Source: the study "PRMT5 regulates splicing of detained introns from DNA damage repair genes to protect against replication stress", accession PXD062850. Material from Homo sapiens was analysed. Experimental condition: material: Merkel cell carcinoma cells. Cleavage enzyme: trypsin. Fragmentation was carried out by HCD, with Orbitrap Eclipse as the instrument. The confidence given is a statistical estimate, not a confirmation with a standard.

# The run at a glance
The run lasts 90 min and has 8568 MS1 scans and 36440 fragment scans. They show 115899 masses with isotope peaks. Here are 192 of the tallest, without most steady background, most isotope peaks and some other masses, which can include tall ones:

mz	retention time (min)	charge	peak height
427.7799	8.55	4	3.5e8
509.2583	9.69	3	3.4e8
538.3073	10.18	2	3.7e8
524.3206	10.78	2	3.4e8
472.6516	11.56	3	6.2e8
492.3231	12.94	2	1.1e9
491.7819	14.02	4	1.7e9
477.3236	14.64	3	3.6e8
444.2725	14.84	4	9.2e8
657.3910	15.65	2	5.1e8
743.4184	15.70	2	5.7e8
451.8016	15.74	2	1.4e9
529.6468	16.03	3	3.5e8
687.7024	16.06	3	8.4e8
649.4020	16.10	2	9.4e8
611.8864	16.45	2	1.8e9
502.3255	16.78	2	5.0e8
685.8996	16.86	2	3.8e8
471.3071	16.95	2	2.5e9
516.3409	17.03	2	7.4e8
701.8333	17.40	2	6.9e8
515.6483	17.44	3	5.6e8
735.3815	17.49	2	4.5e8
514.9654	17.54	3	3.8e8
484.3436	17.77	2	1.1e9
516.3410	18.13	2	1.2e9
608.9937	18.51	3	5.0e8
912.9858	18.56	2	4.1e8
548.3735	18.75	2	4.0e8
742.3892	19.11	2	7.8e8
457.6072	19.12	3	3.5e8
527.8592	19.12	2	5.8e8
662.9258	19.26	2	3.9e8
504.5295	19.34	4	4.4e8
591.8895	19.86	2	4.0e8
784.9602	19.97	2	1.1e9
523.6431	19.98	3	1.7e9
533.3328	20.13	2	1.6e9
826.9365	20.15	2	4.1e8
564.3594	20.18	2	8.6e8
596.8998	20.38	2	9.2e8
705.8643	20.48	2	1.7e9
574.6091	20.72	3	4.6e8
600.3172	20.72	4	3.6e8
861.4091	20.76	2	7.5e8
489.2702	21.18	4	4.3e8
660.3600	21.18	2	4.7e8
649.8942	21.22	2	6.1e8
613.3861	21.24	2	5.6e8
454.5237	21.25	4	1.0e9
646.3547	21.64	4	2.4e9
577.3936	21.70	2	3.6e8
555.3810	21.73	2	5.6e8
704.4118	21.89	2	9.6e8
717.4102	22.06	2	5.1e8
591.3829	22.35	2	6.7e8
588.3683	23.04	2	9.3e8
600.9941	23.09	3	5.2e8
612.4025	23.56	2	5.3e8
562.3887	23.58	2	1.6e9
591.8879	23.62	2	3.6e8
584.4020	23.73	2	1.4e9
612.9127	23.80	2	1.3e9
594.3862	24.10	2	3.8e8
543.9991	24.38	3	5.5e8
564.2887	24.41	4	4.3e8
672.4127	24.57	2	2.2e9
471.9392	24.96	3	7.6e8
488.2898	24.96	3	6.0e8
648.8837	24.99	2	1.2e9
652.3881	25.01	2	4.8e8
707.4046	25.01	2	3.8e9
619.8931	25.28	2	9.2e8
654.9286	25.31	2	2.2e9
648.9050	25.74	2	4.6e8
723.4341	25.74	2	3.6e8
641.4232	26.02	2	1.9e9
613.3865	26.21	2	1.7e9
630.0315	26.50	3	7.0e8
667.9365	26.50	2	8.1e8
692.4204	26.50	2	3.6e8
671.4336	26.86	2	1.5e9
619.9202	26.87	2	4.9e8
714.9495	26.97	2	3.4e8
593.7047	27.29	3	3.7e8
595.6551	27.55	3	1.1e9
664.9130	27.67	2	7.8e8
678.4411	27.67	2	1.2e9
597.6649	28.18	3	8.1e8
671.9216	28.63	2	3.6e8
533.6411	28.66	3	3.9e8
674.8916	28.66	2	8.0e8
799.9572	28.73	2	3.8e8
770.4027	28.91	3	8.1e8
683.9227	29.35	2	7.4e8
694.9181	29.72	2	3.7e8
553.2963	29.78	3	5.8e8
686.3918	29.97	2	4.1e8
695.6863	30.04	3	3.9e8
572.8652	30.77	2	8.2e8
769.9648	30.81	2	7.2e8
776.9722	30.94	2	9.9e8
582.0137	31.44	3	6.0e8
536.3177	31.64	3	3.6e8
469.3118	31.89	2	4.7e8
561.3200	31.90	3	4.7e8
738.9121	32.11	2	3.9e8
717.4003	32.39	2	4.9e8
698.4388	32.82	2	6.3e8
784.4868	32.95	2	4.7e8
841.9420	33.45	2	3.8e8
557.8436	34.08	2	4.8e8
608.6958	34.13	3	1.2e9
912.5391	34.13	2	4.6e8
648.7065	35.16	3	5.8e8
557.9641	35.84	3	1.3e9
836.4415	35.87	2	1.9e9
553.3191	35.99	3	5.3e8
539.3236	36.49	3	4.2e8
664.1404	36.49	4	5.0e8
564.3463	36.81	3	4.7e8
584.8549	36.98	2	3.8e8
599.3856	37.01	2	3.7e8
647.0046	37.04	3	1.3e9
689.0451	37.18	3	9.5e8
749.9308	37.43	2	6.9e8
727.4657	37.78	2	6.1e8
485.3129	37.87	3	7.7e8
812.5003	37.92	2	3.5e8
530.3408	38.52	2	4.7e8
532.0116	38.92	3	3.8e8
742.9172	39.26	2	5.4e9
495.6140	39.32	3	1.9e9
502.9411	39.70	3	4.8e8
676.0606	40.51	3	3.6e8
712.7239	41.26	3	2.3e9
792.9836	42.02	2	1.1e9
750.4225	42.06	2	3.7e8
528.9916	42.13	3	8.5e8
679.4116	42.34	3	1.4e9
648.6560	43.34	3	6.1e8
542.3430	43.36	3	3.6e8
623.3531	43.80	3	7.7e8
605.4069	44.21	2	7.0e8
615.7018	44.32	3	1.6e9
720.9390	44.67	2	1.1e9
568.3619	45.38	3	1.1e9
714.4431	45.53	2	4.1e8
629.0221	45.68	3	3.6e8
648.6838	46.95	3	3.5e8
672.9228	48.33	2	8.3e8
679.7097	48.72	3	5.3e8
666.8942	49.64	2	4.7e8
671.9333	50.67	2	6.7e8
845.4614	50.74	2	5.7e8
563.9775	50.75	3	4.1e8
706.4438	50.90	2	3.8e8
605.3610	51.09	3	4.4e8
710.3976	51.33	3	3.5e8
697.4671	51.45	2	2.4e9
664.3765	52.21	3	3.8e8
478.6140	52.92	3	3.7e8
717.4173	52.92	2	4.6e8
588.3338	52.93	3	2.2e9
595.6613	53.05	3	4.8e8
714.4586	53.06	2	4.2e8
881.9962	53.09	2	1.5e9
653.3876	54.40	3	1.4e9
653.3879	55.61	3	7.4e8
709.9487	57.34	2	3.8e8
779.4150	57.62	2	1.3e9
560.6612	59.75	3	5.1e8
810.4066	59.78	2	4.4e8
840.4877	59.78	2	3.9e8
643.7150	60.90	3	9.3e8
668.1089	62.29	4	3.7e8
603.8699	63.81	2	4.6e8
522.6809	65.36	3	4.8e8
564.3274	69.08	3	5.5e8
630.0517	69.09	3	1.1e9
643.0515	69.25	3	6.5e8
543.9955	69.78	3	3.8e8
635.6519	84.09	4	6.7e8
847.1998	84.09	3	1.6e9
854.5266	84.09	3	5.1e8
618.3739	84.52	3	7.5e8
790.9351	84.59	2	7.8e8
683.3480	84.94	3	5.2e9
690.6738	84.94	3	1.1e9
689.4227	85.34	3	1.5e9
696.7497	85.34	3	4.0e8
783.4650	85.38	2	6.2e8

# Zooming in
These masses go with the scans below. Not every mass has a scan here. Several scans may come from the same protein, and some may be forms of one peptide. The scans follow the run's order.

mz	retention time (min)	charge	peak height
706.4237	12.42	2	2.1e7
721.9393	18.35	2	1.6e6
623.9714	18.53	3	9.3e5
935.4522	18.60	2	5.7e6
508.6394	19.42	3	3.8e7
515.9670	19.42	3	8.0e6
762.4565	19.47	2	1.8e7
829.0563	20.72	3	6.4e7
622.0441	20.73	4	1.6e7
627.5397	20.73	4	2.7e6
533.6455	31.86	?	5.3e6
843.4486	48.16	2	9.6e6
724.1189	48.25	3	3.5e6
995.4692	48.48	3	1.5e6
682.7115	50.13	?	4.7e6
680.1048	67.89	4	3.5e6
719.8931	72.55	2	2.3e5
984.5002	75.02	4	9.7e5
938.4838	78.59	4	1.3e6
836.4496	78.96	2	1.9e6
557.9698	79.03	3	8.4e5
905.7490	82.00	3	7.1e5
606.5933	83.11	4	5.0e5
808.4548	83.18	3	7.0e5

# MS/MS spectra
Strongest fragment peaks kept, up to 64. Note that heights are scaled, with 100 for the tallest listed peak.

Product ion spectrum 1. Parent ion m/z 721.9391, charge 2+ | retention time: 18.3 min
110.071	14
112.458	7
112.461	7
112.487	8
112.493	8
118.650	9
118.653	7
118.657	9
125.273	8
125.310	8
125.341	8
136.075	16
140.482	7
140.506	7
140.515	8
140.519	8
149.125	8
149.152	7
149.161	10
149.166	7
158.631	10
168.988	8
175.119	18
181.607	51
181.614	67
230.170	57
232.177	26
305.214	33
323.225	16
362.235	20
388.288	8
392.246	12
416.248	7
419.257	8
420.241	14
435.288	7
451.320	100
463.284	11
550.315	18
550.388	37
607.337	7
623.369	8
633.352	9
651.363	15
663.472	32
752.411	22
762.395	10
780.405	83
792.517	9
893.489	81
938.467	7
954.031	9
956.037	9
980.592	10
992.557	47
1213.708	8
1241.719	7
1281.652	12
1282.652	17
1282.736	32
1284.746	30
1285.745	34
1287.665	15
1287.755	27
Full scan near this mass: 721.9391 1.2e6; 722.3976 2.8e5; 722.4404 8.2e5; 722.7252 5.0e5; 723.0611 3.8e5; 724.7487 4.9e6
What each peak is: 451.320 y1, 550.388 y2, 663.472 y3, 792.517 y4, 980.592 y6, 362.235 b1, 463.284 b2, 550.315 b3, 651.363 b4, 780.405 b5, 893.489 b6, 992.557 b7, 633.352 b4-H2O, 762.395 b5-H2O, 435.288 a2, 623.369 a4, 752.411 a5, 305.214 whole tag
Possible peptides: {"(tmtpro)-GTSTELVK(tmtpro)": "very strong"}

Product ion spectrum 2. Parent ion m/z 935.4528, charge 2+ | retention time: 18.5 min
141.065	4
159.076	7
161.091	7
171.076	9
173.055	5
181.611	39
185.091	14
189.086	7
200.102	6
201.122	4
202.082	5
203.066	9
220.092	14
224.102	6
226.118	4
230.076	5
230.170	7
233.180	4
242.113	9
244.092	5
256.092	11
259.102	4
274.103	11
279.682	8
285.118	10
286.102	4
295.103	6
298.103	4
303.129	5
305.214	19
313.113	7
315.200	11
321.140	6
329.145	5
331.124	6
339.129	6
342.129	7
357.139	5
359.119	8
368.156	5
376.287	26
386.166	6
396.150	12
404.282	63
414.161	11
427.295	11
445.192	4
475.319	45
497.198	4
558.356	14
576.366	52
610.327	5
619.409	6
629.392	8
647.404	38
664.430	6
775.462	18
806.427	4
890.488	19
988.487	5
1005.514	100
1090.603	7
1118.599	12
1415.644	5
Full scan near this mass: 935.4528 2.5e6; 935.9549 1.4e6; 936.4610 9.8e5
What each peak is: 220.092 y2, 321.140 y3, 404.282 b1, 475.319 b2, 576.366 b3, 647.404 b4, 775.462 b5, 890.488 b6, 1005.514 b7, 1118.599 b8, 202.082 y2-H2O, 203.066 y2-NH3, 303.129 y3-H2O, 558.356 b3-H2O, 629.392 b4-H2O, 988.487 b7-NH3, 376.287 a1, 619.409 a4, 1090.603 a8, 141.065 TG-H2O internal, 159.076 TG internal, 161.091 TS-CO internal, 171.076 TS-H2O internal, 173.055 GD internal, 189.086 TS internal, 200.102 AQ internal, 230.076 GDG internal, 244.092 QD internal, 256.092 TGD-H2O internal, 274.103 TGD internal, 331.124 TGDG internal, 359.119 QDD internal, 445.192 DDIT internal, 305.214 whole tag
Possible peptides: {"(tmtpro)-VATAQDDITGDGTTSN": "very strong"}

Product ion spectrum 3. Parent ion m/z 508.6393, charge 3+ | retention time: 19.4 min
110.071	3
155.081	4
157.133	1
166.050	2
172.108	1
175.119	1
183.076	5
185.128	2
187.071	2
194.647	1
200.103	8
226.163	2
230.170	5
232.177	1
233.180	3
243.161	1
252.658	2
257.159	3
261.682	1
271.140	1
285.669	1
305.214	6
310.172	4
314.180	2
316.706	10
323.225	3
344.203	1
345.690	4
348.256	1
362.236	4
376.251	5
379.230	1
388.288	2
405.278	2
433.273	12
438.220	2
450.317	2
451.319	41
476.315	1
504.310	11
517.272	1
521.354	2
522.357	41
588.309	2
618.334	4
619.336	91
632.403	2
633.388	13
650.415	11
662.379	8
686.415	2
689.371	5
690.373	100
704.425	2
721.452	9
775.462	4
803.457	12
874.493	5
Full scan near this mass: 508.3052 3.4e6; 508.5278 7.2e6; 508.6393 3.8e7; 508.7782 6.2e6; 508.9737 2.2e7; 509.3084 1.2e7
What each peak is: 451.319 y1, 226.163 y1^2+, 522.357 y2, 261.682 y2^2+, 650.415 y3, 721.452 y4, 362.236 b1, 433.273 b2, 504.310 b3, 619.336 b4, 690.373 b5, 803.457 b6, 874.493 b7, 632.403 y3-H2O, 633.388 y3-NH3, 704.425 y4-NH3, 405.278 a2, 476.315 a3, 662.379 a5, 775.462 a6, 157.133 AI-CO internal, 172.108 AQ-CO internal, 185.128 AI internal, 187.071 AD internal, 200.103 AQ internal, 271.140 AQA internal, 305.214 whole tag
Possible peptides: {"(tmtpro)-GAADAIAQAK(tmtpro)": "very strong"}

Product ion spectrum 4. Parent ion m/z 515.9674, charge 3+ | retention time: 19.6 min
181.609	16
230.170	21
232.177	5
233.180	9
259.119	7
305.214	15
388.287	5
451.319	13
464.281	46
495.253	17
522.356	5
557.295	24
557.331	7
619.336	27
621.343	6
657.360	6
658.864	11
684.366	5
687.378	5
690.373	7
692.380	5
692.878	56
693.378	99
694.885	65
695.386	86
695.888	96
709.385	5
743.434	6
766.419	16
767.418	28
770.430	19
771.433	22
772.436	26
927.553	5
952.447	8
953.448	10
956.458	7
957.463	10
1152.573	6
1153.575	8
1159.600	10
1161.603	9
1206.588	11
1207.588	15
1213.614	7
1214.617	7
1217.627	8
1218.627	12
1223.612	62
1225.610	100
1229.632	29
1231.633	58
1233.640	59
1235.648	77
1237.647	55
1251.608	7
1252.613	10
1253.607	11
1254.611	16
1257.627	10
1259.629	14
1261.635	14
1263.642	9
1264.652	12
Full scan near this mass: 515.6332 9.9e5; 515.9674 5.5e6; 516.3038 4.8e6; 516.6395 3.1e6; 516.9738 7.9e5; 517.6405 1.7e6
What each peak is: none
Possible peptides: no peptide assigned

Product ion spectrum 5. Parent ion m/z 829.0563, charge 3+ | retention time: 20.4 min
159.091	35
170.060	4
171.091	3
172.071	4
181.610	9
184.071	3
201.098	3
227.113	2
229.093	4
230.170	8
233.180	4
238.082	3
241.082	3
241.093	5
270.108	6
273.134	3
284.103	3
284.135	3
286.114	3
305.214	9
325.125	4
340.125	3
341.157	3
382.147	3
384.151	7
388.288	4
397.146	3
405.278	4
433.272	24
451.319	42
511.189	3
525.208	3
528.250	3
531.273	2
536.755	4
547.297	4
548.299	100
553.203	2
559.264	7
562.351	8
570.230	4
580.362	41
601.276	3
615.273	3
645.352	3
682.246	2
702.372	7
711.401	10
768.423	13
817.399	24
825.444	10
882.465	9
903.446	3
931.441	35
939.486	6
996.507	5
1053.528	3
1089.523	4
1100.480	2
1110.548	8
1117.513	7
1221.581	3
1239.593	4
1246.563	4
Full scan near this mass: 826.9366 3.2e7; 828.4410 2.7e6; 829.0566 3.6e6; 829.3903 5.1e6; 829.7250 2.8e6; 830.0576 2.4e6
What each peak is: 451.319 y1, 580.362 y2, 711.401 y3, 768.423 y4, 825.444 y5, 882.465 y6, 939.486 y7, 996.507 y8, 1053.528 y9, 1110.548 y10, 1239.593 y11, 433.272 b1, 548.299 b2, 645.352 b3, 702.372 b4, 817.399 b5, 931.441 b6, 1117.513 b7, 1246.563 b8, 562.351 y2-H2O, 1221.581 y11-H2O, 531.273 b2-NH3, 405.278 a1, 903.446 a6, 1089.523 a7, 172.071 GGG internal, 229.093 GGGG internal, 270.108 DPG internal, 384.151 PGDN internal, 570.230 PGDNW internal, 159.091 imm. W, 305.214 whole tag
Possible peptides: {"(tmtpro)-QDPGDNWEEGGGGGGGMEK(tmtpro)": "very strong"}

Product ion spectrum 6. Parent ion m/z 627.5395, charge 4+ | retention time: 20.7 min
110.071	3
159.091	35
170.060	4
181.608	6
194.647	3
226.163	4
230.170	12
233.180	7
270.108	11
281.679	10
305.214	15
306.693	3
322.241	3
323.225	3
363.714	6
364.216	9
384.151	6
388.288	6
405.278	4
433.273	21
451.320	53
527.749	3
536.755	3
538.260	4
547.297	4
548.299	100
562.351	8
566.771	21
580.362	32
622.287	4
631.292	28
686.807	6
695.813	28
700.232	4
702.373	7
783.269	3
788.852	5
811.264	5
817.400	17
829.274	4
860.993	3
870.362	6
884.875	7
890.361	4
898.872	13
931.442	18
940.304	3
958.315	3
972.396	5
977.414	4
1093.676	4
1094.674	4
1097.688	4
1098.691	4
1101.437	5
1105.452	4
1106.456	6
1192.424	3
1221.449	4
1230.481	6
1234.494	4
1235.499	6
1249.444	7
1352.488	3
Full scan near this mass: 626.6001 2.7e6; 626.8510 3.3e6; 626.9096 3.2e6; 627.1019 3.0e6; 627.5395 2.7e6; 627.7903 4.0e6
What each peak is: none
Possible peptides: unassigned

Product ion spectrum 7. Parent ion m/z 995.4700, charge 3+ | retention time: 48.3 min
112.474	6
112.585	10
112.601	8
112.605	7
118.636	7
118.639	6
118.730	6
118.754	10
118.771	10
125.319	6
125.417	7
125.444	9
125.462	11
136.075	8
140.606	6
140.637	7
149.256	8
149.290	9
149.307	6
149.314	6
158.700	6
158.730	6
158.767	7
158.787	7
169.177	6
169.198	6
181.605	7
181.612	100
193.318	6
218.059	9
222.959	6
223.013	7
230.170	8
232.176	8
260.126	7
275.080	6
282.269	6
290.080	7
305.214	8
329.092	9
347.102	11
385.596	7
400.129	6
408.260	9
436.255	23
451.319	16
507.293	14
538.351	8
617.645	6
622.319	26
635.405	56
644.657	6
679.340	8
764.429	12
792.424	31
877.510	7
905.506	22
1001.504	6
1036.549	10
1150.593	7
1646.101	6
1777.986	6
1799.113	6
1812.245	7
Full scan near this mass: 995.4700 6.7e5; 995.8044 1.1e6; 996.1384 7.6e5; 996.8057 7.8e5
What each peak is: 451.319 y1, 538.351 y2, 635.405 y3, 436.255 b1, 507.293 b2, 622.319 b3, 679.340 b4, 792.424 b5, 905.506 b6, 1036.549 b7, 1150.593 b8, 408.260 a1, 764.429 a5, 877.510 a6, 329.092 C(cam)GE-H2O internal, 347.102 C(cam)GE internal, 136.075 imm. Y, 305.214 whole tag
Possible peptides: {"(tmtpro)-MAN(deam)GLIMNC(cam)C(cam)EQC(cam)GEYLPSK(tmtpro)": "very strong"}

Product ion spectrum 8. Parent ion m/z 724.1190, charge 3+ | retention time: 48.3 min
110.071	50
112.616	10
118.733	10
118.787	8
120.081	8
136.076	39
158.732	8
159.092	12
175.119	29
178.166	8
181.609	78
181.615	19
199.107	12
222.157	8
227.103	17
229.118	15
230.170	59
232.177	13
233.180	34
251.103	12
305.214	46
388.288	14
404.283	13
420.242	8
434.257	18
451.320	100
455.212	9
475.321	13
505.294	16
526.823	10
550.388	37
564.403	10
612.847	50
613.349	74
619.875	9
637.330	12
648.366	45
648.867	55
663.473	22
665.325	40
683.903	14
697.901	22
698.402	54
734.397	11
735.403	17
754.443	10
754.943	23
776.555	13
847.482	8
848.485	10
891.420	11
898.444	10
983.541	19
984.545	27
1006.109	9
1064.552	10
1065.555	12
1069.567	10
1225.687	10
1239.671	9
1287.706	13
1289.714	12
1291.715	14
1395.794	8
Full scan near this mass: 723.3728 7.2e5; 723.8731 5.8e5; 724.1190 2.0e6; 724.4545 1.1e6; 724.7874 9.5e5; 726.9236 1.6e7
What each peak is: 451.320 y1, 550.388 y2, 663.473 y3, 776.555 y4, 526.823 b3^2+, 612.847 b5^2+, 648.366 b6^2+, 697.901 b7^2+, 754.443 b8^2+, 159.092 imm. W, 305.214 whole tag, 613.349 b5^2+ M+1, 648.867 b6^2+ M+1
Possible peptides: {"(tmtpro)-K(tmtpro)WEGDAVLIVK(tmtpro)": "very strong"}

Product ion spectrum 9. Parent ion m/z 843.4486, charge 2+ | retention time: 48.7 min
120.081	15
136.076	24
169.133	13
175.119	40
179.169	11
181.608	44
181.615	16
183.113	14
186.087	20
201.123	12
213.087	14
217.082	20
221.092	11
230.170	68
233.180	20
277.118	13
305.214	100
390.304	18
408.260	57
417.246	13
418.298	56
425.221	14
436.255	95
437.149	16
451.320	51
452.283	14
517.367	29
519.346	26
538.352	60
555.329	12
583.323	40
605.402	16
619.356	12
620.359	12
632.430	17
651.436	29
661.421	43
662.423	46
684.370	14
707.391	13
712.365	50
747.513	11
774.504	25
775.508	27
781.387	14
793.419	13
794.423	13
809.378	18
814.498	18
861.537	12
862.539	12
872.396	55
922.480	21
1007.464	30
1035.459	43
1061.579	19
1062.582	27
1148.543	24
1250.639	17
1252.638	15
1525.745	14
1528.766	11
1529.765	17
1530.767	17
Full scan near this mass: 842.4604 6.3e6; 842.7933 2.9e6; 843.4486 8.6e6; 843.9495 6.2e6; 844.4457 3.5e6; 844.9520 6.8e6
What each peak is: 451.320 y1, 538.352 y2, 651.436 y3, 814.498 y4, 1250.639 y7, 436.255 b1, 583.323 b2, 712.365 b3, 872.396 b4, 1035.459 b5, 1148.543 b6, 408.260 a1, 555.329 a2, 684.370 a3, 1007.464 a5, 437.149 FEC(cam) internal, 120.081 imm. F, 136.076 imm. Y, 305.214 whole tag
Possible peptides: {"(tmtpro)-MFEC(cam)YLSK(tmtpro)": "very strong"}

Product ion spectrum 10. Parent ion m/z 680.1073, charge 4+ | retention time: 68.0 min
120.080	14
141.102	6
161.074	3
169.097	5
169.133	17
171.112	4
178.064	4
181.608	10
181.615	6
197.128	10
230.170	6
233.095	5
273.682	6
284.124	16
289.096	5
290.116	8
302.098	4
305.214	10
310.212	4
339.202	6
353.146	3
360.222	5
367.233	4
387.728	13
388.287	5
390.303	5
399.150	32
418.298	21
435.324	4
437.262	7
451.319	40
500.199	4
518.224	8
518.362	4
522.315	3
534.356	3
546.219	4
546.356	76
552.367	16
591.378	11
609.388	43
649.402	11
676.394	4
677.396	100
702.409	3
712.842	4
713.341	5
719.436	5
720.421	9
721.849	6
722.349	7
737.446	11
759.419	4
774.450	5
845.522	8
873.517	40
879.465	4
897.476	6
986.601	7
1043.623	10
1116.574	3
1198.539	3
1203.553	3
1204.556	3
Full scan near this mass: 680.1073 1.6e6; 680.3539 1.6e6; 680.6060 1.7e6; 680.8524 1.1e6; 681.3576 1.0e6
What each peak is: 451.319 y1, 552.367 y2, 609.388 y3, 737.446 y4, 897.476 y5, 721.849 y10^2+, 418.298 b1, 546.356 b2, 677.396 b3, 774.450 b4, 873.517 b5, 986.601 b6, 1043.623 b7, 534.356 y2-H2O, 591.378 y3-H2O, 719.436 y4-H2O, 720.421 y4-NH3, 360.222 y4-H2O^2+, 879.465 y5-H2O, 712.842 y10-H2O^2+, 713.341 y10-NH3^2+, 390.303 a1, 518.362 a2, 649.402 a3, 845.522 a5, 141.102 PA-CO internal, 169.097 PA internal, 169.133 PV-CO internal, 171.112 LG internal, 197.128 PV internal, 233.095 MT internal, 284.124 PAD internal, 289.096 C(cam)Q internal, 290.116 GMT internal, 302.098 ADD internal, 310.212 PVL internal, 367.233 PVLG internal, 399.150 PADD internal, 546.219 PADDF internal, 120.080 imm. F, 305.214 whole tag, 722.349 y10^2+ M+1
Possible peptides: {"(tmtpro)-LQMPVLGMTPADDFC(cam)QGTK(tmtpro)": "very strong"}

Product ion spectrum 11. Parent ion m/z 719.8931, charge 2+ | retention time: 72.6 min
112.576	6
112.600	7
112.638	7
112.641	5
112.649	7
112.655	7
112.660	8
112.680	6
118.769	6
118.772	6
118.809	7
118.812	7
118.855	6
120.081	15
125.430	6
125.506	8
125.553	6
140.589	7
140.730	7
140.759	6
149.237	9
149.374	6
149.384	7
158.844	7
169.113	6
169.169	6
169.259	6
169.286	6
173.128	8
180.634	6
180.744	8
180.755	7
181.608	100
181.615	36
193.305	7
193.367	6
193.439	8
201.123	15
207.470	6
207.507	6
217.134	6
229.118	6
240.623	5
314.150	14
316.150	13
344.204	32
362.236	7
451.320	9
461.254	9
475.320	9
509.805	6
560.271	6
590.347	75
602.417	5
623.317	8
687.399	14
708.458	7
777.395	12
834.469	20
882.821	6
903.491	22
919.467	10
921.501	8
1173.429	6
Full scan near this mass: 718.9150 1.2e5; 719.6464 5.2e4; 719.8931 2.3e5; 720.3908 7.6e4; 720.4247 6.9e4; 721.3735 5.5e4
What each peak is: 362.236 b1, 475.320 b2, 590.347 b3, 687.399 b4, 834.469 b5, 921.501 b6, 201.123 y2-H2O, 903.491 b6-H2O, 316.150 SLD internal, 560.271 PFSLD internal, 120.081 imm. F
Possible peptides: {"(tmtpro)-GIDPFSLDALS": "very strong"}

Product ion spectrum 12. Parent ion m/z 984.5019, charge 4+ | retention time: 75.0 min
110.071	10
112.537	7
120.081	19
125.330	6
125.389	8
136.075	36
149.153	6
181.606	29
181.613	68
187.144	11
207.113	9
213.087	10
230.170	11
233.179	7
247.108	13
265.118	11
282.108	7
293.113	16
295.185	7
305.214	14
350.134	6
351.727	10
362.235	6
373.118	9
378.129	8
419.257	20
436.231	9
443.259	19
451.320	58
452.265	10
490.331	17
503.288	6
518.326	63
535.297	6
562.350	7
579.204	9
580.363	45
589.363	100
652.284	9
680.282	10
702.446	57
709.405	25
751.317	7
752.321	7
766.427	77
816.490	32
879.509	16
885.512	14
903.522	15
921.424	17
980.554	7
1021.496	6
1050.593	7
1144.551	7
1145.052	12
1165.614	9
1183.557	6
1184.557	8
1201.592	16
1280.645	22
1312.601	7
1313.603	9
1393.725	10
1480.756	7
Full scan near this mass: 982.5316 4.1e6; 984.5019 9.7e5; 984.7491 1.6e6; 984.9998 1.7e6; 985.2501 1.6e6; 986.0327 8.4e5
What each peak is: 451.320 y1, 580.363 y2, 709.405 y3, 766.427 y4, 879.509 y5, 980.554 y6, 362.235 b1, 419.257 b2, 518.326 b3, 589.363 b4, 702.446 b5, 816.490 b6, 903.522 b7, 1050.593 b8, 1165.614 b9, 1280.645 b10, 1393.725 b11, 1480.756 b12, 1144.551 b20^2+, 562.350 y2-H2O, 885.512 b7-H2O, 490.331 a3, 213.087 PD internal, 247.108 YT-H2O internal, 265.118 YT internal, 293.113 YE internal, 350.134 SFD internal, 373.118 PDC(cam) internal, 378.129 FDD internal, 680.282 PDC(cam)LGH internal, 110.071 imm. H, 120.081 imm. F, 136.075 imm. Y, 305.214 whole tag, 1145.052 b20^2+ M+1
Possible peptides: {"(tmtpro)-GGVALNSFDDLSPDC(cam)LGHAGLVYEYTLGEEK(tmtpro)": "very strong"}

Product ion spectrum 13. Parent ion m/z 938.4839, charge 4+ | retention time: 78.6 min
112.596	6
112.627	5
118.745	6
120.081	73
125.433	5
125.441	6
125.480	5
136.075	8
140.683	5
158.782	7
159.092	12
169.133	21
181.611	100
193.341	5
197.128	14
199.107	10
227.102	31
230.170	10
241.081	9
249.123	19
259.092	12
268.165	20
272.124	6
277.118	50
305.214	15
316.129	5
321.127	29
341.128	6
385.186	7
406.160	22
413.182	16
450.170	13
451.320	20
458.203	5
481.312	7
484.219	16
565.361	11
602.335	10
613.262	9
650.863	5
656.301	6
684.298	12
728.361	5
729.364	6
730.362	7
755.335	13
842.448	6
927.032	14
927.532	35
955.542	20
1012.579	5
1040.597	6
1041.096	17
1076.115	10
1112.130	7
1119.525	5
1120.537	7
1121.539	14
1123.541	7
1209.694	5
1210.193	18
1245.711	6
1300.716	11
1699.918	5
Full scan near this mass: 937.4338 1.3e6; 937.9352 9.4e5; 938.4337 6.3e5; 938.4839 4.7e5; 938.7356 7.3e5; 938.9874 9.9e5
What each peak is: 451.320 y1, 565.361 y2, 602.335 y9^2+, 1300.716 y10, 650.863 y10^2+, 927.032 y15^2+, 955.542 y16^2+, 1040.597 y18^2+, 1076.115 y19^2+, 1209.694 y22^2+, 321.127 b2, 450.170 b3, 268.165 APV internal, 272.124 AEA internal, 406.160 FEE internal, 413.182 PEW internal, 458.203 WAEA internal, 484.219 PEWA internal, 613.262 PEWAE internal, 684.298 PEWAEA internal, 120.081 imm. F, 159.092 imm. W, 305.214 whole tag
Possible peptides: {"(ac)-MFEEPEWAEAAPVAAGLGPVISRPPPAASSQNK(tmtpro)": "strong"}

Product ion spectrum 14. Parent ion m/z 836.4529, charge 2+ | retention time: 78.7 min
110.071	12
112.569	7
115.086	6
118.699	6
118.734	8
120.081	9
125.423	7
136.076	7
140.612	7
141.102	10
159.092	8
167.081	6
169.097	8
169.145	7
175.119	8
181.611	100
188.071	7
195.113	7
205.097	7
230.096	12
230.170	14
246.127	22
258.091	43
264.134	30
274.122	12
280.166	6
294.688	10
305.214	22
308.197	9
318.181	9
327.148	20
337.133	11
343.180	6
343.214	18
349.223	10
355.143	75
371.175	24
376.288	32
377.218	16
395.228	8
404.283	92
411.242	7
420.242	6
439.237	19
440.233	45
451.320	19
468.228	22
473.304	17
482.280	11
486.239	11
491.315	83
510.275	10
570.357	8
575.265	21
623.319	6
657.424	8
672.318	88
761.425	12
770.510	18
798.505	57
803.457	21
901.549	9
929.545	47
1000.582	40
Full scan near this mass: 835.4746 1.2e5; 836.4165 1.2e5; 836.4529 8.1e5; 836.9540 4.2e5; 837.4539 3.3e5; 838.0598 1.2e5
What each peak is: 205.097 y1, 318.181 y2, 575.265 y4, 672.318 y5, 404.283 b1, 491.315 b2, 798.505 b5, 929.545 b6, 1000.582 b7, 473.304 b2-H2O, 570.357 b3-H2O, 376.288 a1, 770.510 a5, 901.549 a6, 308.197 PPL internal, 355.143 PPC(cam) internal, 371.175 PC(cam)I internal, 395.228 SPPL internal, 439.237 PPLM internal, 468.228 PPC(cam)I internal, 510.275 PPLMA internal, 159.092 imm. W, 305.214 whole tag
Possible peptides: {"(tmtpro)-VSPPLMAPPC(cam)IW": "very strong"}

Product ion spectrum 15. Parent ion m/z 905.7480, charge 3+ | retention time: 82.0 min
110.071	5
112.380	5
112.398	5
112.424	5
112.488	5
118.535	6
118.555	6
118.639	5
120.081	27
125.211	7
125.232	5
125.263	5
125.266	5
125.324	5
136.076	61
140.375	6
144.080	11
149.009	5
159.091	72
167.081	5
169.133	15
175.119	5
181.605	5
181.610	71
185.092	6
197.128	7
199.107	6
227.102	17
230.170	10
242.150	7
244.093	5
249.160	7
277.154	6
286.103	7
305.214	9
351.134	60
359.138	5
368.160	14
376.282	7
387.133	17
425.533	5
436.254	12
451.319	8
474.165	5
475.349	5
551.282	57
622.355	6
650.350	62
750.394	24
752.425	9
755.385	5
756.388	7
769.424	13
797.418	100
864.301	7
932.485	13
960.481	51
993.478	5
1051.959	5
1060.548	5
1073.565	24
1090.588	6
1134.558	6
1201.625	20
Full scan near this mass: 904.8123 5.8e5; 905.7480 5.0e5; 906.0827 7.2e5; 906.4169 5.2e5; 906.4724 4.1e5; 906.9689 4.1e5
What each peak is: 368.160 y2, 436.254 b1, 551.282 b2, 650.350 b3, 797.418 b4, 960.481 b5, 1073.565 b6, 1201.625 b7, 622.355 a3, 769.424 a4, 932.485 a5, 167.081 SP-H2O internal, 169.133 PV-CO internal, 185.092 SP internal, 197.128 PV internal, 199.107 PE-CO internal, 227.102 PE internal, 242.150 LQ internal, 249.160 YL-CO internal, 277.154 YL internal, 387.133 PEC(cam) internal, 474.165 PEC(cam)S internal, 120.081 imm. F, 136.076 imm. Y, 159.091 imm. W, 305.214 whole tag
Possible peptides: {"(tmtpro)-MDVFYLQPEC(cam)SSSTDSPVWY": "strong"}

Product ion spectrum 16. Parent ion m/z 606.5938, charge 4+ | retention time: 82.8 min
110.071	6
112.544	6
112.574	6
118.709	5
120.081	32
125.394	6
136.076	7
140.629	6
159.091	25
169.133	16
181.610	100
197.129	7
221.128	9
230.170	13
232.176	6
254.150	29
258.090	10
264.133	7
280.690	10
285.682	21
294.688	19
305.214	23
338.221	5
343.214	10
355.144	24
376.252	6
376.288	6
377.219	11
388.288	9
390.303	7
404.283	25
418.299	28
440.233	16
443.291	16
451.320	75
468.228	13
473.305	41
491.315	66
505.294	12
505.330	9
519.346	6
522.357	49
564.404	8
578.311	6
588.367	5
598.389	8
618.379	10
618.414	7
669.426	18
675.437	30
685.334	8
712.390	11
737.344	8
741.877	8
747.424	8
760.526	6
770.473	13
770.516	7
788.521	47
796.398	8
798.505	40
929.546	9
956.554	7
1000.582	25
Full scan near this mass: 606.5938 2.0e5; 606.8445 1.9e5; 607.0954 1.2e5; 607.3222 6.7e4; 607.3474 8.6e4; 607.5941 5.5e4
Against scan 14, the neutral mass is about 751.45 Da heavier. Recurring here: scan 14's b1, b2, b5, b6 and b7. Moved by the same mass: scan 14's y1 to 956.554 (y5 here).
What each peak is: 451.320 y1, 522.357 y2, 669.426 y3, 770.473 y4, 956.554 y5, 712.390 y9^2+, 404.283 b1, 491.315 b2, 588.367 b3, 798.505 b5, 929.546 b6, 1000.582 b7, 505.330 y2-NH3, 473.305 b2-H2O, 376.288 a1, 258.090 PC(cam) internal, 355.144 PPC(cam) internal, 468.228 PPC(cam)I internal, 120.081 imm. F, 159.091 imm. W, 305.214 whole tag
Possible peptides: {"(tmtpro)-VSPPLMAPPC(cam)IWTFAK(tmtpro)": "very strong"}

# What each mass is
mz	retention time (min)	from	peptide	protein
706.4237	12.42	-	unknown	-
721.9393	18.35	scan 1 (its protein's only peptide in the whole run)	(tmtpro)-GTSTELVK(tmtpro)	CCPG1 (rests on one peptide)
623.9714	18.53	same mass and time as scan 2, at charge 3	(tmtpro)-VATAQDDITGDGTTSN	CCT6A
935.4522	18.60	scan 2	(tmtpro)-VATAQDDITGDGTTSN	CCT6A
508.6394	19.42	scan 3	(tmtpro)-GAADAIAQAK(tmtpro)	DPYSL4
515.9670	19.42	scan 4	unknown	-
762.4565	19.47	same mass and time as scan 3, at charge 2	(tmtpro)-GAADAIAQAK(tmtpro)	DPYSL4
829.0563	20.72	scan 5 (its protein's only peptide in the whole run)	(tmtpro)-QDPGDNWEEGGGGGGGMEK(tmtpro)	CDV3 (rests on one peptide)
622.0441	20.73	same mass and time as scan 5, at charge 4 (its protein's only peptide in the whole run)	(tmtpro)-QDPGDNWEEGGGGGGGMEK(tmtpro)	CDV3 (rests on one peptide)
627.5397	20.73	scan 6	unknown	-
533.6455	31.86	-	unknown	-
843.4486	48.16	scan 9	(tmtpro)-MFEC(cam)YLSK(tmtpro)	ZMYM2
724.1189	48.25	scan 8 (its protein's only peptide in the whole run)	(tmtpro)-K(tmtpro)WEGDAVLIVK(tmtpro)	RAD54B (rests on one peptide)
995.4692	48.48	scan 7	(tmtpro)-MAN(deam)GLIMNC(cam)C(cam)EQC(cam)GEYLPSK(tmtpro)	ZMYM2
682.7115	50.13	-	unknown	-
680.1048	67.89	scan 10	(tmtpro)-LQMPVLGMTPADDFC(cam)QGTK(tmtpro)	DPYSL4
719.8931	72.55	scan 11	(tmtpro)-GIDPFSLDALS	CCT6A
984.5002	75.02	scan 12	(tmtpro)-GGVALNSFDDLSPDC(cam)LGHAGLVYEYTLGEEK(tmtpro)	CCT6A
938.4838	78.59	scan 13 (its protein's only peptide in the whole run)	(ac)-MFEEPEWAEAAPVAAGLGPVISRPPPAASSQNK(tmtpro)	RRP8 (rests on one peptide)
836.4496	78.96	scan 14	(tmtpro)-VSPPLMAPPC(cam)IW	TMED8
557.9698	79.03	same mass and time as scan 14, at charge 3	(tmtpro)-VSPPLMAPPC(cam)IW	TMED8
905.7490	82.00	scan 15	(tmtpro)-MDVFYLQPEC(cam)SSSTDSPVWY	ZMYM2
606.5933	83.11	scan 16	(tmtpro)-VSPPLMAPPC(cam)IWTFAK(tmtpro)	TMED8
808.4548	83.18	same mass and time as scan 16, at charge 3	(tmtpro)-VSPPLMAPPC(cam)IWTFAK(tmtpro)	TMED8

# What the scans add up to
- Scans 2, 11 and 12: 3 peptides of T-complex protein 1 subunit zeta (CCT6A, P40227). These scans cover residues 80-95, 296-306 and 329-359 of its 531 residues.
- Scans 3 and 10: 2 peptides of Dihydropyrimidinase-related protein 4 (DPYSL4, O14531). These scans cover residues 76-94 and 259-268 of its 572 residues.
- Scans 7, 9 and 15: 3 peptides of Zinc finger MYM-type protein 2 (ZMYM2, Q9UBW7). These scans cover residues 458-477, 1306-1313 and 1322-1341 of its 1377 residues.
- Scans 14 and 16: 2 peptides of Protein TMED8 (TMED8, Q6PL24). These scans cover residues 152-167 of its 325 residues.